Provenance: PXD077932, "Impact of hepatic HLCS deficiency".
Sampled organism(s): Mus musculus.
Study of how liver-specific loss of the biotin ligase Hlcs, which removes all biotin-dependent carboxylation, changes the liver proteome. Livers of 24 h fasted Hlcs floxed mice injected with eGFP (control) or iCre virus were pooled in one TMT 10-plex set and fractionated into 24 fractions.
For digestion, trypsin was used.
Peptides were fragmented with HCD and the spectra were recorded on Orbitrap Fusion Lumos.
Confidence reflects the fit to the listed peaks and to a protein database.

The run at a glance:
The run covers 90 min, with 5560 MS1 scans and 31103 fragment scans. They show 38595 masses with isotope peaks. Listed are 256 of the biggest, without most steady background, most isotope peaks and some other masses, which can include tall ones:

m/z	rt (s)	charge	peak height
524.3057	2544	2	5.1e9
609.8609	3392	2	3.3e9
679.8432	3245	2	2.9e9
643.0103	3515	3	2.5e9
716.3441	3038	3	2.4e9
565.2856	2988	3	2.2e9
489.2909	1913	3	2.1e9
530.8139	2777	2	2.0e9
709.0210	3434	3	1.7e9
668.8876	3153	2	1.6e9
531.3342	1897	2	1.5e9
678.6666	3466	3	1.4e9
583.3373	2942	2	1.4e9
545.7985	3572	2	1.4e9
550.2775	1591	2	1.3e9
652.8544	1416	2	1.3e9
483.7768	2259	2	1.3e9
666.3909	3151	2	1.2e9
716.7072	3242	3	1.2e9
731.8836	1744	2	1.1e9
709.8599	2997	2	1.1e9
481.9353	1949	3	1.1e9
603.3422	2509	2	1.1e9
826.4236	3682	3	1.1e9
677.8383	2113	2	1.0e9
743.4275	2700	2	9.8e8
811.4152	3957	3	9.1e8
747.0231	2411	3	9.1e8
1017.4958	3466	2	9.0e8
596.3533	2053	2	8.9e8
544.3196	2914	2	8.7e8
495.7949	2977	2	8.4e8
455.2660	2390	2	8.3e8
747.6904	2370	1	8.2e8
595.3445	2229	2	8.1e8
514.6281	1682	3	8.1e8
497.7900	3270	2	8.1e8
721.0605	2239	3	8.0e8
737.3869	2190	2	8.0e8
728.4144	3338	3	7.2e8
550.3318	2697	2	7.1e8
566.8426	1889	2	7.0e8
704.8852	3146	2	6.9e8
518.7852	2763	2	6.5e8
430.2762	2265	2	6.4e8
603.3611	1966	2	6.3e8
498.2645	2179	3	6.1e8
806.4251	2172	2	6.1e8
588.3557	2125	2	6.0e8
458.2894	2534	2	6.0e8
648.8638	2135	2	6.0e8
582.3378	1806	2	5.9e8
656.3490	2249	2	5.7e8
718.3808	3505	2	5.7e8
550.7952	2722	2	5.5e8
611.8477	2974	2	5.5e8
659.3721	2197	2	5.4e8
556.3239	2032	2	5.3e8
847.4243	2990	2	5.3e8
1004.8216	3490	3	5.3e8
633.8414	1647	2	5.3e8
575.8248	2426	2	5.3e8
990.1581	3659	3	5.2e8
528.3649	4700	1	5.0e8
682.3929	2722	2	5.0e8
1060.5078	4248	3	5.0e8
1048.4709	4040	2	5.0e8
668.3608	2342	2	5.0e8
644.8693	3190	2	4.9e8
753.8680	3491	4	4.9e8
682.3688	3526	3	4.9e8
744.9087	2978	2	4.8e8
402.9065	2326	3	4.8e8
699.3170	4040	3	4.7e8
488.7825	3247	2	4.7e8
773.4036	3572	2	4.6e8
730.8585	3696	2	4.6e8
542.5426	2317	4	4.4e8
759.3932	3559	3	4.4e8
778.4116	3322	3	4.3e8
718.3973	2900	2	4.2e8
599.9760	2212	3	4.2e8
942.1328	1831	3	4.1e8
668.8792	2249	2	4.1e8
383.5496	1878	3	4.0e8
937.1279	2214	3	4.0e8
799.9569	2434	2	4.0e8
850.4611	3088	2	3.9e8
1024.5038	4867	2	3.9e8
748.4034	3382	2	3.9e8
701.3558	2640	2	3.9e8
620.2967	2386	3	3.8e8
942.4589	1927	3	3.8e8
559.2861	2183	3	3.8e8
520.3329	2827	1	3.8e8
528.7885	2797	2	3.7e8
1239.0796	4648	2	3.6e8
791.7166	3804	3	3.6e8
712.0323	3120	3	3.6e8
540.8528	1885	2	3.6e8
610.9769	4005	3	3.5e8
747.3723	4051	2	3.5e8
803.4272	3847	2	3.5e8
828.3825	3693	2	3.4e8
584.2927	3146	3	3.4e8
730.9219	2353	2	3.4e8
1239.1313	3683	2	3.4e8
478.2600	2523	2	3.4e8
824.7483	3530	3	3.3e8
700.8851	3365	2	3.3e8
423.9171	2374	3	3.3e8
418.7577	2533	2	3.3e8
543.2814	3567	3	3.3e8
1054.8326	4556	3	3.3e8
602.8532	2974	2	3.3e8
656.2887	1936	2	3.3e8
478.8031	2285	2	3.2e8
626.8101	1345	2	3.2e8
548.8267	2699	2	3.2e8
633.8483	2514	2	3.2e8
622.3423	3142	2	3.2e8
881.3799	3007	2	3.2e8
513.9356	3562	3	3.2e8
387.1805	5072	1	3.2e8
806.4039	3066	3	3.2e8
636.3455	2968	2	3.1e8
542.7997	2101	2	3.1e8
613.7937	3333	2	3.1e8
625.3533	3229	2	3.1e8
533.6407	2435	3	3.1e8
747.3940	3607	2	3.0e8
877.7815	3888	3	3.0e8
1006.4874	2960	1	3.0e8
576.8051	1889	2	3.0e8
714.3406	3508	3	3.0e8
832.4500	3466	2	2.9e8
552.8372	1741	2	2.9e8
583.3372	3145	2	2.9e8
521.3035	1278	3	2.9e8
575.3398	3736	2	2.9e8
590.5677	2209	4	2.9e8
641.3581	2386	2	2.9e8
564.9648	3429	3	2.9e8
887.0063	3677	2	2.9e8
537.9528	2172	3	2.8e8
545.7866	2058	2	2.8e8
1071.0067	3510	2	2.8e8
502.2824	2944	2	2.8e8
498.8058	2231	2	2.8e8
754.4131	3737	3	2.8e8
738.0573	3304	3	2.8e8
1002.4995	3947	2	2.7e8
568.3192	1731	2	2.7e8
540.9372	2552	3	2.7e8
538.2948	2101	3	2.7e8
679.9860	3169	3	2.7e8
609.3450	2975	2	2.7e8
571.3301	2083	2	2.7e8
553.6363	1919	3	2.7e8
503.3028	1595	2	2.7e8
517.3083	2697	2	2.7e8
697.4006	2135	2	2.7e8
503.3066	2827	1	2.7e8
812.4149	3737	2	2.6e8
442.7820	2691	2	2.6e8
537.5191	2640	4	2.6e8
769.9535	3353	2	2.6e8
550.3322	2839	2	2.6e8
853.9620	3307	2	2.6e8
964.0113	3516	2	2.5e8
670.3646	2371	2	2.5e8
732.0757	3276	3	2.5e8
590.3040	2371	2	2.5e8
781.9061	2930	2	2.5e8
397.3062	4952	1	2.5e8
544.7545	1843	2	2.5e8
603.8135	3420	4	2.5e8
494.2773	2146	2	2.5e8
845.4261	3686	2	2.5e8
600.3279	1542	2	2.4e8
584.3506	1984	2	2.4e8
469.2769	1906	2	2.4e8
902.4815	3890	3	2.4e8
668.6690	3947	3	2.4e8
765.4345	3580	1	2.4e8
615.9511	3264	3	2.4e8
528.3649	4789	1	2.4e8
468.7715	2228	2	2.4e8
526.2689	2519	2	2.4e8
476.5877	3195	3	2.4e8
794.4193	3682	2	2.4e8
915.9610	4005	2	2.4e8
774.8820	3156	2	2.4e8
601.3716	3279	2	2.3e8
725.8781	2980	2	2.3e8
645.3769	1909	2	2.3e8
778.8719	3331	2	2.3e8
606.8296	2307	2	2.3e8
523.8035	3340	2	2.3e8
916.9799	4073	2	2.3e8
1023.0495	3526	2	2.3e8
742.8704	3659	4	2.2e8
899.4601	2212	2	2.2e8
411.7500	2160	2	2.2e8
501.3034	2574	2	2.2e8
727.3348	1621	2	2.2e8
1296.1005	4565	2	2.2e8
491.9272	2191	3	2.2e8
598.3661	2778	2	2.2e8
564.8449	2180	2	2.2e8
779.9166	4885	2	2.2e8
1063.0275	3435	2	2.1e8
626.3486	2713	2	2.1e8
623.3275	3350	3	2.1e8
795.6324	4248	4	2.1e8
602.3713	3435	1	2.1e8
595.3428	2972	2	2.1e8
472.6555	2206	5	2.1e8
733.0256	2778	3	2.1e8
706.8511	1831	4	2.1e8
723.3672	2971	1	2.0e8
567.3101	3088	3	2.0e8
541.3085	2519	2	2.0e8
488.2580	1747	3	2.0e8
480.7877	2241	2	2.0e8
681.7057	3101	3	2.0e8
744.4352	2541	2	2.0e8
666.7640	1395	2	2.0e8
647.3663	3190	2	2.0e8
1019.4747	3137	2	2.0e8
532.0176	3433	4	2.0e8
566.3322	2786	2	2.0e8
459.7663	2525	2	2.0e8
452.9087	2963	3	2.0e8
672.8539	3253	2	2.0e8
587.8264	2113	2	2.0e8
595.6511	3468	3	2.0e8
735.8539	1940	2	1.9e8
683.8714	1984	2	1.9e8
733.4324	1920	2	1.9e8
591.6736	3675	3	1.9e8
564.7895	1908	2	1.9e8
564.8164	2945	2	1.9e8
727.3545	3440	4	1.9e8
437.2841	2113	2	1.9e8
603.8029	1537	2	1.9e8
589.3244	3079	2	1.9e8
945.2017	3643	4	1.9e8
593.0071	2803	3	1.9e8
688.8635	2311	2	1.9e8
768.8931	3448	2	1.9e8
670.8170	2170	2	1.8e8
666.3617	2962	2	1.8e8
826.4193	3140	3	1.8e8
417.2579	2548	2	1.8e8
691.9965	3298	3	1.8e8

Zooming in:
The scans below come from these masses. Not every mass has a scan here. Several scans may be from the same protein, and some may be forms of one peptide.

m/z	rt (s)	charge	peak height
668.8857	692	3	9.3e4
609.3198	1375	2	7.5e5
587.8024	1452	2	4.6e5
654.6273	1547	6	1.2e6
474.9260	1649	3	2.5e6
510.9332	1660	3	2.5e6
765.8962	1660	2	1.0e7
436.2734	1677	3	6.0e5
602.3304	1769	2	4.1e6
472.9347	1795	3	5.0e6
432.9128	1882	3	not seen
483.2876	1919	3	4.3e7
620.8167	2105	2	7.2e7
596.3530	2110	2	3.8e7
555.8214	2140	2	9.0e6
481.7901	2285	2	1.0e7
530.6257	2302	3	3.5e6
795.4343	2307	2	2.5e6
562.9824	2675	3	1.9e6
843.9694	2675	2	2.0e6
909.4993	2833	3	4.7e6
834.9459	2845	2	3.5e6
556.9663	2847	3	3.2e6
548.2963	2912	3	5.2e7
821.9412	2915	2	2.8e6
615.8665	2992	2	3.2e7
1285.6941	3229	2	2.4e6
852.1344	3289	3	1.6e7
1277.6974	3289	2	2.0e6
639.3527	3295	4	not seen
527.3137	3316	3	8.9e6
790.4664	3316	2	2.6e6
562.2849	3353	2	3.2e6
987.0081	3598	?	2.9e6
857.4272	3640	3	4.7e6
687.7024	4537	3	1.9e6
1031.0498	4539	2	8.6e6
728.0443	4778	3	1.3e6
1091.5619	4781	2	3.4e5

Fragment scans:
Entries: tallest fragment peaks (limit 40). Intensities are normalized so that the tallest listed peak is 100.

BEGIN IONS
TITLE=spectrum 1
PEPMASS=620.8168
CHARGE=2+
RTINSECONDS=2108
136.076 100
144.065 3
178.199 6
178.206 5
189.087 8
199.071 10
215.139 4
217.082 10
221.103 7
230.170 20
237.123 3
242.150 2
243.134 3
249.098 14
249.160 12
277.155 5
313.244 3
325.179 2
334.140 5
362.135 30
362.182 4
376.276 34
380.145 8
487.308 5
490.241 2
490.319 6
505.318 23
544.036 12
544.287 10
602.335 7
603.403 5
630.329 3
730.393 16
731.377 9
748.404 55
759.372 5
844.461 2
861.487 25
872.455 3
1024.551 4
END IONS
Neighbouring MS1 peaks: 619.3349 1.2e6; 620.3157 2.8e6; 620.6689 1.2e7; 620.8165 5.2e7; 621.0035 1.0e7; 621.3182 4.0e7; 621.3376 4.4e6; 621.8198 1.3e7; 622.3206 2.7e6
Peptide: DTYLENEK(+229.16), probability 0.99
Assigned peaks: 136.076 immonium Y, 748.404 y4, 376.276 y1, 362.135 b3-H2O, 861.487 y5, 505.318 y2, 230.170 tag ion, 730.393 y4-H2O, 249.160 internal YL-CO, 217.082 b2, 199.071 b2-H2O, 731.377 y4-NH3, 380.145 b3, 189.087 a2, 602.335 y3-NH3, 487.308 y2-H2O, 277.155 internal YL, 1024.551 y6, 215.139 internal LE-CO, 243.134 internal LE, 844.461 y5-NH3

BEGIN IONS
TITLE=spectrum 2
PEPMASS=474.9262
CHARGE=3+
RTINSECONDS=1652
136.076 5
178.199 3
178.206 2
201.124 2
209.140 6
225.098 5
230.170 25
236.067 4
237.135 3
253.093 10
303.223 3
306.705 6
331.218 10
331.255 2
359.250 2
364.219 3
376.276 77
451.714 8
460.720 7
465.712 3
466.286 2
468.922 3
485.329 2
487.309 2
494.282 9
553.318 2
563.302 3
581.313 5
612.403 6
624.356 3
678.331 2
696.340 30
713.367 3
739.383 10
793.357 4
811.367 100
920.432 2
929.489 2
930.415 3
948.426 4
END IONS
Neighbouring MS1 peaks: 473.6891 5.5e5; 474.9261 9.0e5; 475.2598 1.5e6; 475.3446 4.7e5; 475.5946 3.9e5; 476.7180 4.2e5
Peptide: (+229.16)-TYSDDHVK(+229.16), probability 0.99
Assigned peaks: 811.367 b5, 376.276 y1, 696.340 b4, 230.170 tag ion, 331.218 b1, 253.093 internal DH, 494.282 b2, 306.705 y3++, 612.403 y3, 209.140 internal HV-CO, 581.313 b3, 225.098 internal DH-CO, 136.076 immonium Y, 948.426 b6, 793.357 b5-H2O, 465.712 b6-H2O++, 237.135 internal HV, 303.223 a1, 930.415 b6-H2O, 563.302 b3-H2O, 364.219 y4++, 468.922 precursor-H2O+++, 359.250 y1-NH3, 466.286 a2, 920.432 a6, 553.318 a3, 678.331 b4-H2O, 929.489 y6

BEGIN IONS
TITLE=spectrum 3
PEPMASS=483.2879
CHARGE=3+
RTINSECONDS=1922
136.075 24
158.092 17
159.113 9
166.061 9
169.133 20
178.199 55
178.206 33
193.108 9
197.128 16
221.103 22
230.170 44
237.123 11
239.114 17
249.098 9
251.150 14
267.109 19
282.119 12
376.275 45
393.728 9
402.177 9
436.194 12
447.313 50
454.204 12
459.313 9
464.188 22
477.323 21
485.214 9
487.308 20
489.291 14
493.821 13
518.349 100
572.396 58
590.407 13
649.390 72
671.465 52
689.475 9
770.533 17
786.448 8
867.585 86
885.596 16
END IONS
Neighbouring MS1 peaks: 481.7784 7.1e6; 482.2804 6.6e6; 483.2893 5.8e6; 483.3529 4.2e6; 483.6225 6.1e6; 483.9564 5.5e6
Peptide: no peptide assigned

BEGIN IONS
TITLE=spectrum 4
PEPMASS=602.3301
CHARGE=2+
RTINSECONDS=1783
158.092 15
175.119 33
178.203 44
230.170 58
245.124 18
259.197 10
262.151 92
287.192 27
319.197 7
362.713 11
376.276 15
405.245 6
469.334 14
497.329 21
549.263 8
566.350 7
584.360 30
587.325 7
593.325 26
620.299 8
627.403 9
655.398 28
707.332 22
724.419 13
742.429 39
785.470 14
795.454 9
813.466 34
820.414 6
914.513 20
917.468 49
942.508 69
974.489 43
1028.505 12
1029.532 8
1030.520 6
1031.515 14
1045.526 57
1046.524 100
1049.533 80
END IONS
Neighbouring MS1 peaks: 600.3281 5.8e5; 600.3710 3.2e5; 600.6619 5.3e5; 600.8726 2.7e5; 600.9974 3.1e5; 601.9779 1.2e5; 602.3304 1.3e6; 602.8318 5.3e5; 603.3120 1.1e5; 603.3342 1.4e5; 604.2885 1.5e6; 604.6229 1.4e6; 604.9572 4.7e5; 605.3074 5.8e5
Peptide: (+229.16)-GPLSASAESR, probability 0.99
Assigned peaks: 262.151 y2, 942.508 b8, 230.170 tag ion, 917.468 y9, 742.429 b6, 813.466 b7, 175.119 y1, 584.360 b4, 655.398 b5, 287.192 b1, 593.325 precursor-H2O++, 707.332 y7, 497.329 b3, 914.513 a8, 245.124 y2-NH3, 158.092 y1-NH3, 469.334 a3, 785.470 a7, 724.419 b6-H2O, 259.197 a1, 627.403 a5, 795.454 b7-H2O, 1029.532 b9, 620.299 y6, 549.263 y5, 566.350 b4-H2O, 820.414 y8

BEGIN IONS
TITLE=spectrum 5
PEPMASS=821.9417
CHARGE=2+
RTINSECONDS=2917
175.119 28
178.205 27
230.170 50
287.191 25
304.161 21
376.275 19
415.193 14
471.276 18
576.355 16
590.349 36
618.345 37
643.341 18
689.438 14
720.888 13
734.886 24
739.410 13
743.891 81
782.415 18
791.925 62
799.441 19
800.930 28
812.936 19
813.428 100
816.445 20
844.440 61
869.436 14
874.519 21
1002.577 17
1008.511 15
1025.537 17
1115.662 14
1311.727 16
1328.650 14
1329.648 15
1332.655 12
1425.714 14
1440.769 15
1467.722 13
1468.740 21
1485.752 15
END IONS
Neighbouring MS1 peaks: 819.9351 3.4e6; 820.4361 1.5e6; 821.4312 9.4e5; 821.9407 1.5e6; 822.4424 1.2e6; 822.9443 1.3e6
Peptide: (+229.16)-GPSFPEPLREER, probability 0.99
Assigned peaks: 813.428 precursor-NH3++, 844.440 b6, 230.170 tag ion, 618.345 b4, 590.349 a4, 175.119 y1, 287.191 b1, 734.886 b11++, 304.161 y2, 816.445 a6, 799.441 y6, 812.936 precursor-H2O++, 471.276 b3, 782.415 y6-NH3, 1025.537 y8, 1008.511 y8-NH3, 415.193 y3-H2O

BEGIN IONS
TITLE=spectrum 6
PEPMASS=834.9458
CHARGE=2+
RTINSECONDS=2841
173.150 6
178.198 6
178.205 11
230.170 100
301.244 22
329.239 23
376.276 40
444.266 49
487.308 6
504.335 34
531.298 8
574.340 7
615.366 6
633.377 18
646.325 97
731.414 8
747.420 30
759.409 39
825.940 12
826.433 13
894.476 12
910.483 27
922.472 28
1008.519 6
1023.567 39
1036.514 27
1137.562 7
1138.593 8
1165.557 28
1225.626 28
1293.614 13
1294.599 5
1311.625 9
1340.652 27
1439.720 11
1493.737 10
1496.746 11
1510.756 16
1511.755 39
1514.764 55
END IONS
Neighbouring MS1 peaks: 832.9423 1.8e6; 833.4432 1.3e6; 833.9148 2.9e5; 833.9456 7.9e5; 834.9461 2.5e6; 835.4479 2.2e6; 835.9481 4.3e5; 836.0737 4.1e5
Peptide: (+229.16)-VDSDLYNEQK(+229.16), probability 0.99
Assigned peaks: 230.170 tag ion, 646.325 b4, 444.266 b2, 376.276 y1, 1023.567 y6, 759.409 b5, 504.335 y2, 747.420 y4, 1165.557 b8, 1225.626 y8, 922.472 b6, 1036.514 b7, 1340.652 y9, 910.483 y5, 329.239 b1, 301.244 a1, 633.377 y3, 826.433 precursor-NH3++, 1293.614 b9, 825.940 precursor-H2O++, 894.476 a6, 1138.593 y7, 731.414 a5, 531.298 b3, 1137.562 a8, 615.366 y3-H2O, 487.308 y2-NH3, 1008.519 a7

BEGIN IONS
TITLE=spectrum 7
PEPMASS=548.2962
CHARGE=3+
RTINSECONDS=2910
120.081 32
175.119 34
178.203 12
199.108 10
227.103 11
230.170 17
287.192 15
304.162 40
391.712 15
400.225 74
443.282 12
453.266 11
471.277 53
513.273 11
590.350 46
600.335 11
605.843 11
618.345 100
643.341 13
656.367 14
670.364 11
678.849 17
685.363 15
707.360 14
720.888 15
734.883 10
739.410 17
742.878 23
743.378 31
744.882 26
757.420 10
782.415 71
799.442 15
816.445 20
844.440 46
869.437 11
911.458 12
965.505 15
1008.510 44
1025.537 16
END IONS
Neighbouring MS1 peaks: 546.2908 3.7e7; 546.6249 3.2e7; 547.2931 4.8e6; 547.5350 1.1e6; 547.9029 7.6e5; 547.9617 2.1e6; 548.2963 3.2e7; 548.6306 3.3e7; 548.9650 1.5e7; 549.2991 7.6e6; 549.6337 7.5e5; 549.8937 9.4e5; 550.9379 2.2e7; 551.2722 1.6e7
Same neutral mass as scan 5, at another charge and at about the same time. Shared peaks include that scan's b3, b4, b6, b11++, y1, y2, y6 and y8.
Peptide: (+229.16)-GPSFPEPLREER, probability 0.99
Assigned peaks: 618.345 b4, 400.225 y6++, 782.415 y6-NH3, 471.277 b3, 844.440 b6, 590.350 a4, 1008.510 y8-NH3, 304.162 y2, 175.119 y1, 120.081 immonium F, 816.445 a6, 678.849 y11++, 230.170 tag ion, 1025.537 y8, 391.712 y6-NH3++, 799.442 y6, 287.192 b1, 685.363 y5-NH3, 911.458 y7-NH3, 443.282 a3, 670.364 b10++, 227.103 internal PE, 605.843 b9++, 453.266 b3-H2O, 513.273 y8++, 600.335 b4-H2O, 199.108 internal PE-CO, 734.883 b11++

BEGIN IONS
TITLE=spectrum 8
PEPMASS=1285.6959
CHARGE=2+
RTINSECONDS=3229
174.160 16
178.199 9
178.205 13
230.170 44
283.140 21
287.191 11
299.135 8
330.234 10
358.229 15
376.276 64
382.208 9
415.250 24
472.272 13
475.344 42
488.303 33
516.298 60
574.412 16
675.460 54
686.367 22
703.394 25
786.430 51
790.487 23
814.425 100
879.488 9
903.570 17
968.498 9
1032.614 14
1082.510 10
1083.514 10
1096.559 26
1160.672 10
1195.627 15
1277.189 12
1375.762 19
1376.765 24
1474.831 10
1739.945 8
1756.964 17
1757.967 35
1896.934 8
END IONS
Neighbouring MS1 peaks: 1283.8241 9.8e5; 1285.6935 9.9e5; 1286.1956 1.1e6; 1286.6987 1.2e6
Peptide: (+229.16)-GAGTP(+15.99)GQPGQVSQQELDTVVK(+229.16), probability 0.75
Assigned peaks: 814.425 b7, 376.276 y1, 516.298 b4, 675.460 y4, 786.430 a7, 230.170 tag ion, 475.344 y2, 1757.967 y14 isotope, 488.303 a4, 1096.559 b10, 415.250 b3, 1376.765 y10 isotope, 790.487 y5, 686.367 b6, 283.140 internal GQP, 1375.762 y10, 1756.964 y14, 903.570 y6, 574.412 y3, 1195.627 b11, 358.229 b2, 1032.614 y7, 1277.189 precursor-NH3++, 287.191 b1, 330.234 a2, 1160.672 y8, 1474.831 y11, 968.498 b9, 382.208 internal PGQV, 299.135 internal P(+15.99)GQ, 1739.945 y14-NH3

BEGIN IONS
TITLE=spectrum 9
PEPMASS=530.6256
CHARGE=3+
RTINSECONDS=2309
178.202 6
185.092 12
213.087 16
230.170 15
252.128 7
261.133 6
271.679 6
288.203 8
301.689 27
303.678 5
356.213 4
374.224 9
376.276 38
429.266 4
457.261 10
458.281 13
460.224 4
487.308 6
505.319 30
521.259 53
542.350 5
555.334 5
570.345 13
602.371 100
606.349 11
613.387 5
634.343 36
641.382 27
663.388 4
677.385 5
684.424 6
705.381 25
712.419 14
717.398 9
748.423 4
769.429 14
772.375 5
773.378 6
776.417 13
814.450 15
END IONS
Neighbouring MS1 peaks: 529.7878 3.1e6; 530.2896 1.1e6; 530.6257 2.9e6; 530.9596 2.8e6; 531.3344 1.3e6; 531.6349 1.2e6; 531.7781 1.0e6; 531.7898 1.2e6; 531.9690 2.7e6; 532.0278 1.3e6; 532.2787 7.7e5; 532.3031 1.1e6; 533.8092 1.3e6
Peptide: (+229.16)-GSM(+15.99)IAAPDPEK(+229.16), probability 0.99
Assigned peaks: 602.371 y3, 521.259 b3, 376.276 y1, 634.343 b4, 505.319 y2, 301.689 y3++, 641.382 b5-CH4SO, 705.381 b5, 213.087 internal PD, 230.170 tag ion, 814.450 y5, 712.419 b6-CH4SO, 776.417 b6, 570.345 b4-CH4SO, 185.092 internal PD-CO, 606.349 a4, 457.261 b3-CH4SO, 717.398 y4, 374.224 b2, 487.308 y2-H2O, 677.385 a5, 748.423 a6, 356.213 b2-H2O

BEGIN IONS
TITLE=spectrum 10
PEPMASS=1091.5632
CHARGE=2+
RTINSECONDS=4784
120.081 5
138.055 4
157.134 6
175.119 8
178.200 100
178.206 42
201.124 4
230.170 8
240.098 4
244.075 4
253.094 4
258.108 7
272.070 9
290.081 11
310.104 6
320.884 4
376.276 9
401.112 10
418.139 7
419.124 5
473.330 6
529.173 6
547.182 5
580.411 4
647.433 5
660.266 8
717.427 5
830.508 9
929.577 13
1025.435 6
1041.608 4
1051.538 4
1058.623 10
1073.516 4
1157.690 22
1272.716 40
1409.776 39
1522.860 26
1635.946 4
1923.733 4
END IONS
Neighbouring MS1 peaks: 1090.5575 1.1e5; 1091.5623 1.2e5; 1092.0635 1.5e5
Peptide: EC(+57.02)EQILHDVEVLSSLALAR, probability 0.99
Assigned peaks: 1272.716 y12, 1409.776 y13, 1522.860 y14, 1157.690 y11, 929.577 y9, 290.081 b2, 1058.623 y10, 401.112 b3-H2O, 830.508 y8, 272.070 b2-H2O, 660.266 b5, 175.119 y1, 258.108 internal EQ, 418.139 internal C(+57.02)EQ, 1025.435 b8, 529.173 b4-H2O, 419.124 b3, 717.427 y7, 547.182 b4, 1635.946 y15, 253.094 internal HD, 240.098 internal EQ-H2O, 201.124 internal LS

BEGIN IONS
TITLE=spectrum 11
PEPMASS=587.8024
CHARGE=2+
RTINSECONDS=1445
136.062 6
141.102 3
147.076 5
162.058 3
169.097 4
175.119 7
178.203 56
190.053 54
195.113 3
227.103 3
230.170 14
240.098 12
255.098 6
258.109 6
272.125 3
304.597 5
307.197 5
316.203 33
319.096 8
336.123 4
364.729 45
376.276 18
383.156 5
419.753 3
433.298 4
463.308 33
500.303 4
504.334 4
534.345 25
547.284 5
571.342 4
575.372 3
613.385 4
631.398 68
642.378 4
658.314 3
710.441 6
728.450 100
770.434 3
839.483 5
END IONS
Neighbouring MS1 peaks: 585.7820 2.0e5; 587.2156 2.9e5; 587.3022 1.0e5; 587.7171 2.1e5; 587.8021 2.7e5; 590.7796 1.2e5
Peptide: (+42.01)-M(+15.99)EQPPASK(+229.16), probability 0.99
Assigned peaks: 728.450 y5, 631.398 y4, 190.053 b1, 364.729 y5++, 316.203 y4++, 463.308 y2, 534.345 y3, 376.276 y1, 230.170 tag ion, 240.098 internal EQ-H2O, 319.096 b2, 258.109 internal EQ, 255.098 b2-CH4SO, 710.441 y5-H2O, 383.156 b3-CH4SO, 839.483 y6-NH3, 307.197 y4-H2O++, 613.385 y4-H2O, 169.097 internal PA, 162.058 a1, 141.102 internal PA-CO, 419.753 y6-H2O++, 195.113 internal PP

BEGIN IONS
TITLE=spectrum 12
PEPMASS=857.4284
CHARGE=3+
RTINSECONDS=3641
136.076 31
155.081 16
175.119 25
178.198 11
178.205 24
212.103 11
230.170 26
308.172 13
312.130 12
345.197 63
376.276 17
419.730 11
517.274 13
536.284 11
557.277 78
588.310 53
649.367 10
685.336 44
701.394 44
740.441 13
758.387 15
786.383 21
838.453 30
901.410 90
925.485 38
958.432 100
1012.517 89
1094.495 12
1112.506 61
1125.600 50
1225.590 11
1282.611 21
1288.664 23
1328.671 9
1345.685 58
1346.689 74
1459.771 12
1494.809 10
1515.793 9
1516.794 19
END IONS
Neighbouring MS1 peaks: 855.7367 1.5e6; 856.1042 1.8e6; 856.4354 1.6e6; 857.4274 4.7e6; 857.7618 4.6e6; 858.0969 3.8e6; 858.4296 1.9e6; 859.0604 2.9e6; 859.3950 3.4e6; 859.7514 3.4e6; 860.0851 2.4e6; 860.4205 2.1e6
Peptide: (+229.16)-DPDQTDGPGLGYLSSHIANVER, probability 0.99
Assigned peaks: 958.432 b7, 901.410 b6, 1012.517 y9, 557.277 b3, 1346.689 y12 isotope, 345.197 b1, 1112.506 b9, 1345.685 y12, 588.310 y5, 1125.600 y10, 685.336 b4, 701.394 y6, 925.485 y8, 136.076 immonium Y, 838.453 y7, 230.170 tag ion, 175.119 y1, 1288.664 y11, 1282.611 b11, 786.383 b5, 155.081 internal GP, 758.387 a5, 517.274 y4, 1094.495 b9-H2O, 312.130 internal SSH, 1225.590 b10, 212.103 internal GPG, 419.730 y7++, 1328.671 y12-NH3, 1515.793 y14

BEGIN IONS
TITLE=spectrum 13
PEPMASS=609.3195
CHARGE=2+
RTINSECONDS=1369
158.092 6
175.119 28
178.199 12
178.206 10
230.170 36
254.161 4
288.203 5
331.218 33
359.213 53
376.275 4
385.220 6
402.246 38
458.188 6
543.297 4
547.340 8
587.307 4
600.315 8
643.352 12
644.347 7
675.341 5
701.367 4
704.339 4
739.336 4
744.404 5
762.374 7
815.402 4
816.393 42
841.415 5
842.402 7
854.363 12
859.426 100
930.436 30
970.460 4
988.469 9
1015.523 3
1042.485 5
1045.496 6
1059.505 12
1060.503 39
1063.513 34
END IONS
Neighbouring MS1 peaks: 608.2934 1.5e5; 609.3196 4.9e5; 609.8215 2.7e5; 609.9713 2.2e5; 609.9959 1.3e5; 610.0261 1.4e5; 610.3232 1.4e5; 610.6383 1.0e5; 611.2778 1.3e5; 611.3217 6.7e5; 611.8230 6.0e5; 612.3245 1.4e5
Peptide: (+229.16)-EPSTGDNIR, probability 0.99
Assigned peaks: 859.426 y8, 359.213 b1, 816.393 b6, 402.246 y3, 230.170 tag ion, 331.218 a1, 930.436 b7, 175.119 y1, 600.315 precursor-H2O++, 644.347 b4, 762.374 y7, 842.402 y8-NH3, 385.220 y3-NH3, 158.092 y1-NH3, 458.188 internal PSTGD, 841.415 y8-H2O, 675.341 y6, 288.203 y2, 701.367 b5, 543.297 b3

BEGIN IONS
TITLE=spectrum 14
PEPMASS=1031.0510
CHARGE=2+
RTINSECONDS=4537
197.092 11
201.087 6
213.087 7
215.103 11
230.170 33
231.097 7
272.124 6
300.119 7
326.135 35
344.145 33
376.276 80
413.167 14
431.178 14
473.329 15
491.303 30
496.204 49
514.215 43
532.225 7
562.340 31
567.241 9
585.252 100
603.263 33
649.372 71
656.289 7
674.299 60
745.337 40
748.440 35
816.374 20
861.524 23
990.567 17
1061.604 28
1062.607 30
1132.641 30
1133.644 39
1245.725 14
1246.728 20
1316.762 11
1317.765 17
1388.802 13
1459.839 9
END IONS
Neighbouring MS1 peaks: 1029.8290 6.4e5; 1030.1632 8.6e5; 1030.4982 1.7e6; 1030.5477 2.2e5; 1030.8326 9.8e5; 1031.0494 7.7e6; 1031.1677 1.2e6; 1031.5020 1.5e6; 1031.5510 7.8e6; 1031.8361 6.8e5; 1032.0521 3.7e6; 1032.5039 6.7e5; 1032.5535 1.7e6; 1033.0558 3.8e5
Peptide: (+42.01)-ATESTAAAAIAAELVSADK(+229.16), probability 0.99
Assigned peaks: 585.252 b6-H2O, 376.276 y1, 649.372 y4, 674.299 b7, 514.215 b5-H2O, 745.337 b8, 1133.644 y9 isotope, 748.440 y5, 326.135 b3-H2O, 230.170 tag ion, 603.263 b6, 344.145 b3, 562.340 y3, 1132.641 y9, 1062.607 y8 isotope, 491.303 y2, 1061.604 y8, 861.524 y6, 1246.728 y10 isotope, 816.374 b9, 1317.765 y11 isotope, 990.567 y7, 413.167 b4-H2O, 1245.725 y10, 431.178 b4, 197.092 b2-H2O, 1316.762 y11, 215.103 b2, 656.289 b7-H2O, 532.225 b5, 231.097 internal TE, 213.087 internal TE-H2O, 272.124 internal AAE, 201.087 internal AE

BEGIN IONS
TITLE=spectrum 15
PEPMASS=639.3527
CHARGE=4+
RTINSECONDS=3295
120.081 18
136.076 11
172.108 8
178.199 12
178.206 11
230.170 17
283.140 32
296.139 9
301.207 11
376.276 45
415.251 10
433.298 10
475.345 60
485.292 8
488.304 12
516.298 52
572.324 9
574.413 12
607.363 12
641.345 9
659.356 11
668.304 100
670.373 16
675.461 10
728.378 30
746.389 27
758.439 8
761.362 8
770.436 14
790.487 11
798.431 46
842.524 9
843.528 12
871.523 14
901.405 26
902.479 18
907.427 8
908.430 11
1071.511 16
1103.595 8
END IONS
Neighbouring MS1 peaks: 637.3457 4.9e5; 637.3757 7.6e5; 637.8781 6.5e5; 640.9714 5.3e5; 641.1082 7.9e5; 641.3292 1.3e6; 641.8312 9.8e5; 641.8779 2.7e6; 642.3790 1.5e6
Peptide: (+229.16)-GAGTPGQPGQVSQQELDTVVK(+229.16), probability 0.90
Assigned peaks: 475.345 y2, 516.298 b4, 798.431 b7, 376.276 y1, 283.140 internal PGQ, 230.170 tag ion, 670.373 b6, 770.436 a7, 574.413 y3, 488.304 a4, 790.487 y5, 675.461 y4, 415.251 b3, 572.324 y8-NH3++

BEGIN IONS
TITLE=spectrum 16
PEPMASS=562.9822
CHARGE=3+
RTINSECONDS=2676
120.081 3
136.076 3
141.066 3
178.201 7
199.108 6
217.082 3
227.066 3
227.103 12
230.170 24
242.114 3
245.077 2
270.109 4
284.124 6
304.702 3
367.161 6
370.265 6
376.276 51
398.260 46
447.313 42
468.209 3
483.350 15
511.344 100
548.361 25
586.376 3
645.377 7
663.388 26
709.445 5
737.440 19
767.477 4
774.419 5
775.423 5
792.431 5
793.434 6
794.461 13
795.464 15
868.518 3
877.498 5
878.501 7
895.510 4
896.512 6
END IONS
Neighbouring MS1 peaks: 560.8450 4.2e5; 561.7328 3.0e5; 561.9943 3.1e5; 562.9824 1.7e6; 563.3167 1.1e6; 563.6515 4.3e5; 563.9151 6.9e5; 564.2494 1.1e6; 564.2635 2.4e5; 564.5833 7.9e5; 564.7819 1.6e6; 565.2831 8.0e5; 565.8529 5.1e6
Peptide: (+229.16)-PALPEGTEDTAK(+229.16), probability 0.99
Assigned peaks: 511.344 b3, 376.276 y1, 398.260 b2, 447.313 y2, 663.388 y4, 548.361 y3, 230.170 tag ion, 737.440 b5, 483.350 a3, 794.461 b6, 227.103 internal PE, 645.377 y4-H2O, 284.124 internal PEG, 199.108 internal PE-CO, 370.265 a2, 709.445 a5, 792.431 y5, 877.498 b7-H2O, 774.419 y5-H2O, 895.510 b7, 227.066 internal ED-H2O, 217.082 internal DT, 245.077 internal ED

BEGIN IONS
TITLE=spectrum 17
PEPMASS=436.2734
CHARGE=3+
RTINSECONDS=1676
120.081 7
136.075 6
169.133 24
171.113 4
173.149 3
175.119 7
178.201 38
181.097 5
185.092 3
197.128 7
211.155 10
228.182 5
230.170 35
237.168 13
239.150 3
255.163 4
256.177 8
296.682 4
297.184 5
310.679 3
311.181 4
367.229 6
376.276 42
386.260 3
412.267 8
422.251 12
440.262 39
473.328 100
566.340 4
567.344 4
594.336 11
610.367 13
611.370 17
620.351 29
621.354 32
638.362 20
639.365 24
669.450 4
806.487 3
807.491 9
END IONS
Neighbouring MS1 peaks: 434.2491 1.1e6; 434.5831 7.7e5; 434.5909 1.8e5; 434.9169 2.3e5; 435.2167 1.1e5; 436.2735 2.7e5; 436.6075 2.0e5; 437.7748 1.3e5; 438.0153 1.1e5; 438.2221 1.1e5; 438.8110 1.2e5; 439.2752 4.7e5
Peptide: RVPSPTPVPK(+229.16), probability 0.99
Assigned peaks: 473.328 y2, 376.276 y1, 440.262 b4, 230.170 tag ion, 620.351 b6-H2O, 169.133 internal VP-CO, 638.362 b6, 237.168 y2++, 610.367 a6, 422.251 b4-H2O, 256.177 b2, 412.267 a4, 197.128 internal VP, 120.081 b2-NH3++, 228.182 a2, 669.450 y4, 567.344 y9-NH3++, 310.679 b6-H2O++, 185.092 internal PS, 239.150 b2-NH3

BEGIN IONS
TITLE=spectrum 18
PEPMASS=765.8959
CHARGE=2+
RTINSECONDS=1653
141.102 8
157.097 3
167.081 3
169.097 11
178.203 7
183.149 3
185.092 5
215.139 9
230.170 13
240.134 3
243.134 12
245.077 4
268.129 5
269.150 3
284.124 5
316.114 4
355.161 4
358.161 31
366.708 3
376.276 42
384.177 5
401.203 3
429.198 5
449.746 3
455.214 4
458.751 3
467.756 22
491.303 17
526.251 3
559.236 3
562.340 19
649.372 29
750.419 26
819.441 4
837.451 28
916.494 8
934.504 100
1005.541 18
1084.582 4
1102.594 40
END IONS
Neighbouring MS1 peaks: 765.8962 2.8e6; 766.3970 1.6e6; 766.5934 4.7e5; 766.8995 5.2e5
Peptide: IEDAPAPSTSADK(+229.16), probability 0.99
Assigned peaks: 934.504 y7, 376.276 y1, 1102.594 y9, 358.161 b3, 649.372 y4, 837.451 y6, 750.419 y5, 467.756 y7++, 562.340 y3, 1005.541 y8, 491.303 y2, 230.170 tag ion, 243.134 b2, 169.097 internal AP, 215.139 a2, 916.494 y7-H2O, 141.102 internal AP-CO, 284.124 internal DAP, 185.092 internal PS, 429.198 b4, 355.161 internal DAPA, 316.114 internal EDA, 1084.582 y9-H2O, 819.441 y6-H2O, 245.077 internal ED, 526.251 b5, 157.097 internal PS-CO, 559.236 internal PSTSAD, 458.751 y7-H2O++, 240.134 internal APA, 401.203 a4, 167.081 internal PS-H2O

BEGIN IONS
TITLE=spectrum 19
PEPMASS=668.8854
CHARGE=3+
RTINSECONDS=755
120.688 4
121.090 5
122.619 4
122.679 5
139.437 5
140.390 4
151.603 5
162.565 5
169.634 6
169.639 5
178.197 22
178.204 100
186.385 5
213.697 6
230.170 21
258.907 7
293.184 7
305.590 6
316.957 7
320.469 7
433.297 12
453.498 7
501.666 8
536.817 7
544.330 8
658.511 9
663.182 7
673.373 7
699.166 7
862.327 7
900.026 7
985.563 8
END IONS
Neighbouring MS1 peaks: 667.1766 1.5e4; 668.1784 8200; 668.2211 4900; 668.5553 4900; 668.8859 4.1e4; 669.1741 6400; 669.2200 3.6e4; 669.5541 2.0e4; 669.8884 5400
Peptide: no reliable match

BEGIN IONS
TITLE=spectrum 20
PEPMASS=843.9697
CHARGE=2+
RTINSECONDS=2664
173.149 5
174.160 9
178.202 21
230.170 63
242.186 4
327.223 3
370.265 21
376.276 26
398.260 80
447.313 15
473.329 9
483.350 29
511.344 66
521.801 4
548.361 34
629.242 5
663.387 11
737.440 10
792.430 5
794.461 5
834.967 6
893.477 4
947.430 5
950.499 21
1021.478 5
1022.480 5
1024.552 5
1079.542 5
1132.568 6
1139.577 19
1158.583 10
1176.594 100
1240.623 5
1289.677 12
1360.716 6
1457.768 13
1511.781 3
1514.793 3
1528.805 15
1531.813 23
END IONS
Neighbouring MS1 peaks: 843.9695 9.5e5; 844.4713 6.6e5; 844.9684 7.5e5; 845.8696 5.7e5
The same neutral mass as scan 16, in a different charge state and at about the same time. Shared peaks include scan 16's b3, b5, b6, y1, y2, y3, y4 and y5.
Peptide: (+229.16)-PALPEGTEDTAK(+229.16), probability 0.99
Assigned peaks: 1176.594 y9, 398.260 b2, 511.344 b3, 230.170 tag ion, 548.361 y3, 483.350 a3, 376.276 y1, 950.499 y7, 370.265 a2, 1139.577 b9, 447.313 y2, 1289.677 y10, 663.387 y4, 1158.583 y9-H2O, 737.440 b5, 1360.716 y11, 834.967 precursor-H2O++, 1024.552 b8, 1240.623 b10, 792.430 y5, 1079.542 y8, 629.242 internal PEGTED, 794.461 b6, 893.477 y6, 327.223 b1

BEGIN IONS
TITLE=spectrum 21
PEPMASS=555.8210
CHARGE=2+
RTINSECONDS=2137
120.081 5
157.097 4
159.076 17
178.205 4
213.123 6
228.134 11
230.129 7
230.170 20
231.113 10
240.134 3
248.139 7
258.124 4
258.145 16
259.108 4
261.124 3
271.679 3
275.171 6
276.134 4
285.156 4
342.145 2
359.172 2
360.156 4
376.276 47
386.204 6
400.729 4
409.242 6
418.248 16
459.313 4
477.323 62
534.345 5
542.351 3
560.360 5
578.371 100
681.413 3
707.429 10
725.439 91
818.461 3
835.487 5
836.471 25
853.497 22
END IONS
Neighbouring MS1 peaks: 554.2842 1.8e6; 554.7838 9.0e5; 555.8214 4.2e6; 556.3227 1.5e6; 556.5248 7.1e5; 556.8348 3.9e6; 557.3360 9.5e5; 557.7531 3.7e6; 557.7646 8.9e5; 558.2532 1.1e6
Peptide: TGVQFTTK(+229.16), probability 0.99
Assigned peaks: 578.371 y3, 725.439 y4, 477.323 y2, 376.276 y1, 836.471 y5-NH3, 853.497 y5, 230.170 tag ion, 159.076 b2, 258.145 b3, 418.248 y5-H2O++, 228.134 internal VQ, 707.429 y4-H2O, 248.139 internal QF-CO, 386.204 b4, 560.360 y3-H2O, 835.487 y5-H2O, 120.081 immonium F, 285.156 internal GVQ, 157.097 internal GV, 276.134 internal QF, 459.313 y2-H2O, 240.134 b3-H2O

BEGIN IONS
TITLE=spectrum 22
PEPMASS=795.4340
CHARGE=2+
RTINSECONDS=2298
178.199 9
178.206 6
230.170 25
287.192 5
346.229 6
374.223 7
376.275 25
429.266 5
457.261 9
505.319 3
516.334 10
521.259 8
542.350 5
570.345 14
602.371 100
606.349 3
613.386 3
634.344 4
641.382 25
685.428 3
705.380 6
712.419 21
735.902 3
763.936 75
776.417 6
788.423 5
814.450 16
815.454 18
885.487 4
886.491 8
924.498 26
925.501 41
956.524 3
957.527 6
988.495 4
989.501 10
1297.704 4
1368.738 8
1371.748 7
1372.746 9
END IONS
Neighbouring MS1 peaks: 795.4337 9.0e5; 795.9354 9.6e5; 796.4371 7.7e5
The same neutral mass as scan 9, in a different charge state and at about the same time. Shared peaks include that scan's b3, b4, b5, b6, y1, y2, y3 and y5.
Peptide: (+229.16)-GSM(+15.99)IAAPDPEK(+229.16), probability 0.99
Assigned peaks: 602.371 y3, 924.498 b8-CH4SO, 641.382 b5-CH4SO, 376.275 y1, 230.170 tag ion, 712.419 b6-CH4SO, 814.450 y5, 570.345 b4-CH4SO, 457.261 b3-CH4SO, 521.259 b3, 374.223 b2, 705.380 b5, 346.229 a2, 776.417 b6, 287.192 b1, 885.487 y6, 634.344 b4, 988.495 b8, 956.524 y7, 505.319 y2, 606.349 a4

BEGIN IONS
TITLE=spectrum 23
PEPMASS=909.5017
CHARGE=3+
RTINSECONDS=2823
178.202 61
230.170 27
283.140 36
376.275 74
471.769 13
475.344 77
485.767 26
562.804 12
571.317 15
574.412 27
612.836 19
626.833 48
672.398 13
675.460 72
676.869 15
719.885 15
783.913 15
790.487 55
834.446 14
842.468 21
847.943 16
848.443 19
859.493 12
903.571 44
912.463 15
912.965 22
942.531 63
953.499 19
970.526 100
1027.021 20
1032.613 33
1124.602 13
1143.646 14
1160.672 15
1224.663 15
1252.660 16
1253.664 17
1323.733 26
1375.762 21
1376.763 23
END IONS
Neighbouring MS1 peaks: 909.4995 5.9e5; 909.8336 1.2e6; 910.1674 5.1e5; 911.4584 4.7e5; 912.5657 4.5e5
Against scan 15, the neutral mass is about 172.10 Da heavier. Shared peaks include scan 15's y1, y2, y3, y4 and y5. Moved by the same mass: that scan's b6 to 842.468 (b7 here), b7 to 970.526 (b8 here).
Peptide: (+229.16)-RGAGTP(+15.99)GQPGQVSQQELDTVVK(+229.16), probability 0.75
Assigned peaks: 970.526 b8, 475.344 y2, 376.275 y1, 675.460 y4, 942.531 a8, 790.487 y5, 626.833 b11++, 903.571 y6, 283.140 internal GQP, 1032.613 y7, 574.412 y3, 230.170 tag ion, 485.767 b8++, 1376.763 y10 isotope, 912.965 b16++ isotope, 1375.762 y10, 842.468 b7, 848.443 b15++ isotope, 953.499 b8-NH3, 1253.664 b11 isotope, 847.943 b15++, 1252.660 b11, 912.463 b16++, 719.885 b13++, 1160.672 y8, 1224.663 a11, 783.913 b14++, 1143.646 y8-NH3, 672.398 b5, 1124.602 b10, 562.804 b10++

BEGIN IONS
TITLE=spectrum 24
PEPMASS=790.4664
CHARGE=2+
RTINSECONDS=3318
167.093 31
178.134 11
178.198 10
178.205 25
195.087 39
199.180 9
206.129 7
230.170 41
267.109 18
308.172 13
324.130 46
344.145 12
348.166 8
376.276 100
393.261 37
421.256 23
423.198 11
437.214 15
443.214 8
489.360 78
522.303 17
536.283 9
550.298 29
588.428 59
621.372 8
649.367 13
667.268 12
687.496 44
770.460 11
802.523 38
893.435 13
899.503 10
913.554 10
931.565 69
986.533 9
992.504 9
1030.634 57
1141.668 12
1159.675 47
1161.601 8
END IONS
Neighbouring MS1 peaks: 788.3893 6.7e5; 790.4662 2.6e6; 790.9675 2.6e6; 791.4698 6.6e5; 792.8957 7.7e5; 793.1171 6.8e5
Peptide: LLGHEVEDVVIK(+229.16), probability 0.99
Assigned peaks: 376.276 y1, 489.360 y2, 931.565 y6, 588.428 y3, 1030.634 y7, 1159.675 y8, 324.130 internal GHE, 687.496 y4, 230.170 tag ion, 195.087 internal GH, 802.523 y5, 393.261 a4, 167.093 internal GH-CO, 550.298 b5, 421.256 b4, 267.109 internal HE, 522.303 a5, 437.214 internal LGHE, 893.435 b8, 649.367 b6, 308.172 internal LGH, 344.145 internal VED, 1141.668 y8-H2O, 423.198 internal GHEV, 913.554 y6-H2O, 199.180 a2, 992.504 b9, 621.372 a6, 443.214 internal VEDV

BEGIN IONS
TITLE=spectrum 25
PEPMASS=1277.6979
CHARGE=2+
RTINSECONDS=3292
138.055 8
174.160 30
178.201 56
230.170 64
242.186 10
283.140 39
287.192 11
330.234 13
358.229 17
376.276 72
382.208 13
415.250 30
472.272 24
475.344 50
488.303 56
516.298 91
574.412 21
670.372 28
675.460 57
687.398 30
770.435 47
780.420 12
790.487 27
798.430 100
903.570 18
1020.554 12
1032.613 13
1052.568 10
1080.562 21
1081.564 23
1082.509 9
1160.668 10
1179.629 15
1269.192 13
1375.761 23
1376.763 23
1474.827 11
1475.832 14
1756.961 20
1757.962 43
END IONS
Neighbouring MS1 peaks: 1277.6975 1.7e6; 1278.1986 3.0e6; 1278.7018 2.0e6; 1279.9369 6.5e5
Same neutral mass as scan 15, in a different charge state and at about the same time. Shared peaks include that scan's b4, b6, b7, y1, y2, y3, y4 and y5.
Peptide: (+229.16)-GAGTPGQPGQVSQQELDTVVK(+229.16), probability 0.99
Assigned peaks: 798.430 b7, 516.298 b4, 376.276 y1, 230.170 tag ion, 675.460 y4, 488.303 a4, 475.344 y2, 770.435 a7, 283.140 internal PGQ, 415.250 b3, 670.372 b6, 790.487 y5, 1376.763 y10 isotope, 1081.564 b10 isotope, 1375.761 y10, 574.412 y3, 1080.562 b10, 1756.961 y14, 903.570 y6, 358.229 b2, 1179.629 b11, 1475.832 y11 isotope, 1032.613 y7, 382.208 internal PGQV, 330.234 a2, 1269.192 precursor-NH3++, 780.420 b7-H2O, 1474.827 y11, 287.192 b1, 1160.668 y8, 1052.568 a10

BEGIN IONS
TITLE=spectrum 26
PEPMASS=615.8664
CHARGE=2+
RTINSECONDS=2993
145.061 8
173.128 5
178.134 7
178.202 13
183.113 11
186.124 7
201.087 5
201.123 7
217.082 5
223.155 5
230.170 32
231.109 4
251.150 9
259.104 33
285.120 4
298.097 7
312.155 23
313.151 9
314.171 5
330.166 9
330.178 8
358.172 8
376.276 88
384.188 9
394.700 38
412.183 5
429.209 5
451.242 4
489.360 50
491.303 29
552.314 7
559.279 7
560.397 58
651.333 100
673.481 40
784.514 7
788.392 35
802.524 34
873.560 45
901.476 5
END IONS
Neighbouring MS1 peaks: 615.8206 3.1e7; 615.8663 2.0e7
Peptide: SGNVAELALK(+229.16), probability 0.99
Assigned peaks: 376.276 y1, 560.397 y3, 489.360 y2, 873.560 y6, 673.481 y4, 802.524 y5, 259.104 b3, 230.170 tag ion, 145.061 b2, 330.178 a4, 358.172 b4, 784.514 y5-H2O, 412.183 b5-NH3, 314.171 internal AEL, 429.209 b5, 201.087 internal AE, 231.109 a3

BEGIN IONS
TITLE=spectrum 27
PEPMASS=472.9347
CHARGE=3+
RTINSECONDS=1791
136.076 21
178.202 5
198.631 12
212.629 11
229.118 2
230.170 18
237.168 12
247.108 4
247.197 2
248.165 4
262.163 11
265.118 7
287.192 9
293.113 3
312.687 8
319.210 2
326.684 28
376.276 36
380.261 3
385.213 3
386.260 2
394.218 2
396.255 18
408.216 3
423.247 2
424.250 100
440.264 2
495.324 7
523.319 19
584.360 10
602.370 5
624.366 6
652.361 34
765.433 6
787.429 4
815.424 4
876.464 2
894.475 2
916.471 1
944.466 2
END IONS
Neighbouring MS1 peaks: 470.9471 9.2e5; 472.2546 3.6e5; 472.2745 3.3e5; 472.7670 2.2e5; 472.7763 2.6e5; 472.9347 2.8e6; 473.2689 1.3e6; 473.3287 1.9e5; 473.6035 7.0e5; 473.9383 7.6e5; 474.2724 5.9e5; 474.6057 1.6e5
Peptide: (+229.16)-GHVEYEPK(+229.16), probability 0.99
Assigned peaks: 424.250 b2, 376.276 y1, 652.361 b4, 326.684 b4++, 136.076 immonium Y, 523.319 b3, 396.255 a2, 230.170 tag ion, 237.168 y2++, 212.629 b2++, 262.163 b3++, 584.360 y3-H2O, 287.192 b1, 265.118 internal EY-CO, 495.324 a3, 765.433 y4, 624.366 a4, 602.370 y3, 787.429 a5, 815.424 b5, 408.216 b5++, 293.113 internal EY, 229.118 internal VE, 894.475 y5, 944.466 b6, 876.464 y5-H2O, 916.471 a6

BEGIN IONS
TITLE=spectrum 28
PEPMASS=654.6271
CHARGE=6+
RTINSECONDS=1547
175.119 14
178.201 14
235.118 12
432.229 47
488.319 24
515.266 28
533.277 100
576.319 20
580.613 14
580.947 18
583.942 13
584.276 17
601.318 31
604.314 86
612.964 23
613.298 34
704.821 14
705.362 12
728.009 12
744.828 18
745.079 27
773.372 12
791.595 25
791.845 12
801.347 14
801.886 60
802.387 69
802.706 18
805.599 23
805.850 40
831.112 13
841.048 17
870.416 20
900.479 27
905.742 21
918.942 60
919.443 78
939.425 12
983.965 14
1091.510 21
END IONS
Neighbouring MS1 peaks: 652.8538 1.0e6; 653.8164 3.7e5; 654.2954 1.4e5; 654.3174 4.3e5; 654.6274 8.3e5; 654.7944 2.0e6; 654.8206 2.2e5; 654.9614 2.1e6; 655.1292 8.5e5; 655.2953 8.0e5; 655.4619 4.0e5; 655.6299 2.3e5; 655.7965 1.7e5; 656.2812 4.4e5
Peptide: (+229.16)-SDTATGGEC(+57.02)TGHDSHSQEPHGC(+57.02)SNQRPAEDLTVR, probability 0.90
Assigned peaks: 533.277 b3, 604.314 b4, 919.443 y16++ isotope, 802.387 y14++ isotope, 801.886 y14++, 918.942 y16++, 432.229 b2, 613.298 y16+++ isotope, 515.266 b3-H2O, 900.479 y8, 488.319 y4, 612.964 y16+++, 576.319 a4, 870.416 y15++, 580.947 y15+++ isotope, 175.119 y1, 580.613 y15+++, 773.372 y13++, 235.118 internal PH, 705.362 b5

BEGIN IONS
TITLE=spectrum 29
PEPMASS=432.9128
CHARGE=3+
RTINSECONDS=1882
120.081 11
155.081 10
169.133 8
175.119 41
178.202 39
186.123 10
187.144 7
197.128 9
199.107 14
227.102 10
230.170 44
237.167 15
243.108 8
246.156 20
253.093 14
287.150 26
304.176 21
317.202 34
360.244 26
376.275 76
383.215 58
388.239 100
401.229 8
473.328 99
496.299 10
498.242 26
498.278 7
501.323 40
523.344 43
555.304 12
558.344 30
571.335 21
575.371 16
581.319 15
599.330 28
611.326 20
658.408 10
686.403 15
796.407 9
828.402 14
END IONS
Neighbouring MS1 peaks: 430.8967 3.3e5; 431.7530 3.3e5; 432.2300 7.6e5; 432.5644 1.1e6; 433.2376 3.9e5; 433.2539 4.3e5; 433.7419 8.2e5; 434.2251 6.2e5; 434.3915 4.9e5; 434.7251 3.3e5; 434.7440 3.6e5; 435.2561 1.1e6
Peptide: (+229.16)-SAIGQLDHAR, probability 0.99
Assigned peaks: 388.239 b2, 473.328 a3, 383.215 y3, 230.170 tag ion, 175.119 y1, 501.323 b3, 317.202 b1, 558.344 b4, 498.242 y4, 360.244 a2, 246.156 y2, 611.326 y5, 686.403 b5, 253.093 internal DH, 658.408 a5, 796.407 y7

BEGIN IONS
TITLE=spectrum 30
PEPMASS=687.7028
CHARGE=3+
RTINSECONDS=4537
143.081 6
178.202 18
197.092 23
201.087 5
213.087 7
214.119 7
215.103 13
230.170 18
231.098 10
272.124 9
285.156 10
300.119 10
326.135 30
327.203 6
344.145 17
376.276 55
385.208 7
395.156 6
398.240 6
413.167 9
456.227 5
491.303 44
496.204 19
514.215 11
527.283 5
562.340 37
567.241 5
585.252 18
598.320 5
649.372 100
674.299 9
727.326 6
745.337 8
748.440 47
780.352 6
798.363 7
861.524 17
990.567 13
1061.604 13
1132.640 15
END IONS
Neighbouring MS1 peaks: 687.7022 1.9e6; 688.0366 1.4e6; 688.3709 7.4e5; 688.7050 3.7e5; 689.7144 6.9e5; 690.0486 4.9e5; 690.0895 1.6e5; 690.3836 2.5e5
The same neutral mass as scan 14, at another charge and at about the same time. The peaks in common include that scan's y2, y3, y4, y5, y6, y7, y8 and y9.
Peptide: (+42.01)-ATESTAAAAIAAELVSADK(+229.16), probability 0.99
Assigned peaks: 649.372 y4, 376.276 y1, 748.440 y5, 491.303 y2, 562.340 y3, 326.135 b3-H2O, 197.092 b2-H2O, 585.252 b6-H2O, 230.170 tag ion, 861.524 y6, 344.145 b3, 1132.640 y9, 1061.604 y8, 990.567 y7, 215.103 b2, 514.215 b5-H2O, 285.156 internal AAAA, 231.098 internal TE, 674.299 b7, 413.167 b4-H2O, 272.124 internal AAE, 745.337 b8, 798.363 b9-H2O, 214.119 internal AAA, 213.087 internal TE-H2O, 385.208 internal IAAE, 327.203 internal AAAI, 143.081 internal AA, 727.326 b8-H2O, 201.087 internal AE

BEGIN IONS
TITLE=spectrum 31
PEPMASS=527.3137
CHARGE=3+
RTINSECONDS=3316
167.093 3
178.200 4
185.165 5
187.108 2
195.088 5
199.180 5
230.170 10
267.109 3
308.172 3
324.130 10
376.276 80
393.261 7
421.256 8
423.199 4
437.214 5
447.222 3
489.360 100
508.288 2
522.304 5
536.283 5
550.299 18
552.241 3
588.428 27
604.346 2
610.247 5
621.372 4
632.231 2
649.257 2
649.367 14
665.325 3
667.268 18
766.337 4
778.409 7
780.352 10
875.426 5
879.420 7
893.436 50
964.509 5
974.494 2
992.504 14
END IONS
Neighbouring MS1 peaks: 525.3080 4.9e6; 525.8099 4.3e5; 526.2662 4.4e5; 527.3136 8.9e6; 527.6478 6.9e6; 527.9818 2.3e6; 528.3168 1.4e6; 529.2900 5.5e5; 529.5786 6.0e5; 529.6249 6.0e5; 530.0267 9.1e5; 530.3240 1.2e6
Same neutral mass as scan 24, at another charge and at about the same time. The peaks in common include scan 24's b4, b5, b6, b8, b9, y1, y2 and y3.
Peptide: LLGHEVEDVVIK(+229.16), probability 0.99
Assigned peaks: 489.360 y2, 376.276 y1, 893.436 b8, 588.428 y3, 550.299 b5, 649.367 b6, 992.504 b9, 324.130 internal GHE, 230.170 tag ion, 421.256 b4, 393.261 a4, 778.409 b7, 195.088 internal GH, 964.509 a9, 875.426 b8-H2O, 437.214 internal LGHE, 199.180 a2, 522.304 a5, 423.199 internal GHEV, 621.372 a6, 167.093 internal GH-CO, 267.109 internal HE, 308.172 internal LGH, 447.222 b8++, 974.494 b9-H2O

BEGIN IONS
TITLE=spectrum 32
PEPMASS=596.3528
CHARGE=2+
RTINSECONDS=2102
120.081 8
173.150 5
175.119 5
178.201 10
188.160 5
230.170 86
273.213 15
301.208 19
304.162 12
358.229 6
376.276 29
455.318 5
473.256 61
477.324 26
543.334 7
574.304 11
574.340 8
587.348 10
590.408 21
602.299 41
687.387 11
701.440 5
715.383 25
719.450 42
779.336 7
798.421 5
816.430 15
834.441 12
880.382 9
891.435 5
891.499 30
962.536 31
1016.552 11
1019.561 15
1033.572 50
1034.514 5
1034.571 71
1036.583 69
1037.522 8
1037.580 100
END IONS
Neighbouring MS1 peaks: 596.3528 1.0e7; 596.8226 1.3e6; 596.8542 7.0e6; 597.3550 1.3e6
Peptide: (+229.16)-AGDELTK(+229.16), probability 0.99
Assigned peaks: 230.170 tag ion, 473.256 b3, 719.450 y4, 602.299 b4, 891.499 y6, 376.276 y1, 477.324 y2, 715.383 b5, 590.408 y3, 301.208 b1, 273.213 a1, 816.430 b6, 574.304 a4, 687.387 a5, 587.348 precursor-H2O++, 358.229 b2, 798.421 b6-H2O, 701.440 y4-H2O

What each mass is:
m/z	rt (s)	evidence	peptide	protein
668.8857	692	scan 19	unknown	-
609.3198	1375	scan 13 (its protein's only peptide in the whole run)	(+229.16)-EPSTGDNIR	Smim7 (rests on one peptide)
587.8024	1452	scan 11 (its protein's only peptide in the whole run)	(+42.01)-M(+15.99)EQPPASK(+229.16)	Stk3 (rests on one peptide)
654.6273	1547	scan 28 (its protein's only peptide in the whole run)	(+229.16)-SDTATGGEC(+57.02)TGHDSHSQEPHGC(+57.02)SNQRPAEDLTVR	Ubxn4 (rests on one peptide)
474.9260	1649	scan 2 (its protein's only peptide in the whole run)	(+229.16)-TYSDDHVK(+229.16)	Xpot (rests on one peptide)
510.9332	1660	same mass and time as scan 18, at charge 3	IEDAPAPSTSADK(+229.16)	Nasp
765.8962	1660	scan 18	IEDAPAPSTSADK(+229.16)	Nasp
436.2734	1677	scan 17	RVPSPTPVPK(+229.16)	Srrm2
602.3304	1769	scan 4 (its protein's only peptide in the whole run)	(+229.16)-GPLSASAESR	Mrps9 (rests on one peptide)
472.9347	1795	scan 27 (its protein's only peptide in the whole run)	(+229.16)-GHVEYEPK(+229.16)	Ggt5 (rests on one peptide)
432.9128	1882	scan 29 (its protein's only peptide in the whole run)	(+229.16)-SAIGQLDHAR	Pml (rests on one peptide)
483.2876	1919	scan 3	unknown	-
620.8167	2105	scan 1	DTYLENEK(+229.16)	Rpn1
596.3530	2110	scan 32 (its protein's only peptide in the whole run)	(+229.16)-AGDELTK(+229.16)	Pacsin2 (or a close relative) (rests on one peptide)
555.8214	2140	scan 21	TGVQFTTK(+229.16)	Stat3
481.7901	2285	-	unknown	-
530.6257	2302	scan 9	(+229.16)-GSM(+15.99)IAAPDPEK(+229.16)	Man2c1
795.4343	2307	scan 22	(+229.16)-GSM(+15.99)IAAPDPEK(+229.16)	Man2c1
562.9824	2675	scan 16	(+229.16)-PALPEGTEDTAK(+229.16)	Gsn
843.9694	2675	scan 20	(+229.16)-PALPEGTEDTAK(+229.16)	Gsn
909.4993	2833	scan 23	(+229.16)-RGAGTP(+15.99)GQPGQVSQQELDTVVK(+229.16) (uncertain)	Lman1, if the peptide is right
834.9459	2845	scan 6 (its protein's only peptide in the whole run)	(+229.16)-VDSDLYNEQK(+229.16)	Ifi47 (rests on one peptide)
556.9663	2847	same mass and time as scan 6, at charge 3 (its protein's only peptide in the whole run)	(+229.16)-VDSDLYNEQK(+229.16)	Ifi47 (rests on one peptide)
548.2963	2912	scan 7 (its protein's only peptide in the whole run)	(+229.16)-GPSFPEPLREER	Urod (rests on one peptide)
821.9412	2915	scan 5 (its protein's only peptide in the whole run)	(+229.16)-GPSFPEPLREER	Urod (rests on one peptide)
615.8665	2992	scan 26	SGNVAELALK(+229.16)	Nasp
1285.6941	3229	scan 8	(+229.16)-GAGTP(+15.99)GQPGQVSQQELDTVVK(+229.16) (uncertain)	Lman1, if the peptide is right
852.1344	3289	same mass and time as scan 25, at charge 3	(+229.16)-GAGTPGQPGQVSQQELDTVVK(+229.16)	Lman1
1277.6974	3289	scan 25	(+229.16)-GAGTPGQPGQVSQQELDTVVK(+229.16)	Lman1
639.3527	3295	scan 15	(+229.16)-GAGTPGQPGQVSQQELDTVVK(+229.16)	Lman1
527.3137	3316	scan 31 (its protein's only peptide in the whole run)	LLGHEVEDVVIK(+229.16)	Upf1 (rests on one peptide)
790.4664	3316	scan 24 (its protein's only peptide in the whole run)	LLGHEVEDVVIK(+229.16)	Upf1 (rests on one peptide)
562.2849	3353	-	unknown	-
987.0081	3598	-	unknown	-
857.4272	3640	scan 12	(+229.16)-DPDQTDGPGLGYLSSHIANVER	Gsn
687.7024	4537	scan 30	(+42.01)-ATESTAAAAIAAELVSADK(+229.16)	Nasp
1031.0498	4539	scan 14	(+42.01)-ATESTAAAAIAAELVSADK(+229.16)	Nasp
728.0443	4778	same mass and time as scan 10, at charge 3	EC(+57.02)EQILHDVEVLSSLALAR	Man2c1
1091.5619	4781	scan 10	EC(+57.02)EQILHDVEVLSSLALAR	Man2c1

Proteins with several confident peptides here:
- Scans 9, 10 and 22: 2 peptides of Alpha-mannosidase 2C1 (Man2c1, Q91W89). These scans cover residues 158-168 and 534-552 of its 1039 residues.
- Scans 12, 16 and 20: 2 peptides of Gelsolin (Gsn, P13020). These scans cover residues 276-287 and 396-417 of its 780 residues.
- Scans 14, 18, 26 and 30: 3 peptides of Nuclear autoantigenic sperm protein (Nasp, Q99MD9). These scans cover residues 2-33 and 648-657 of its 773 residues.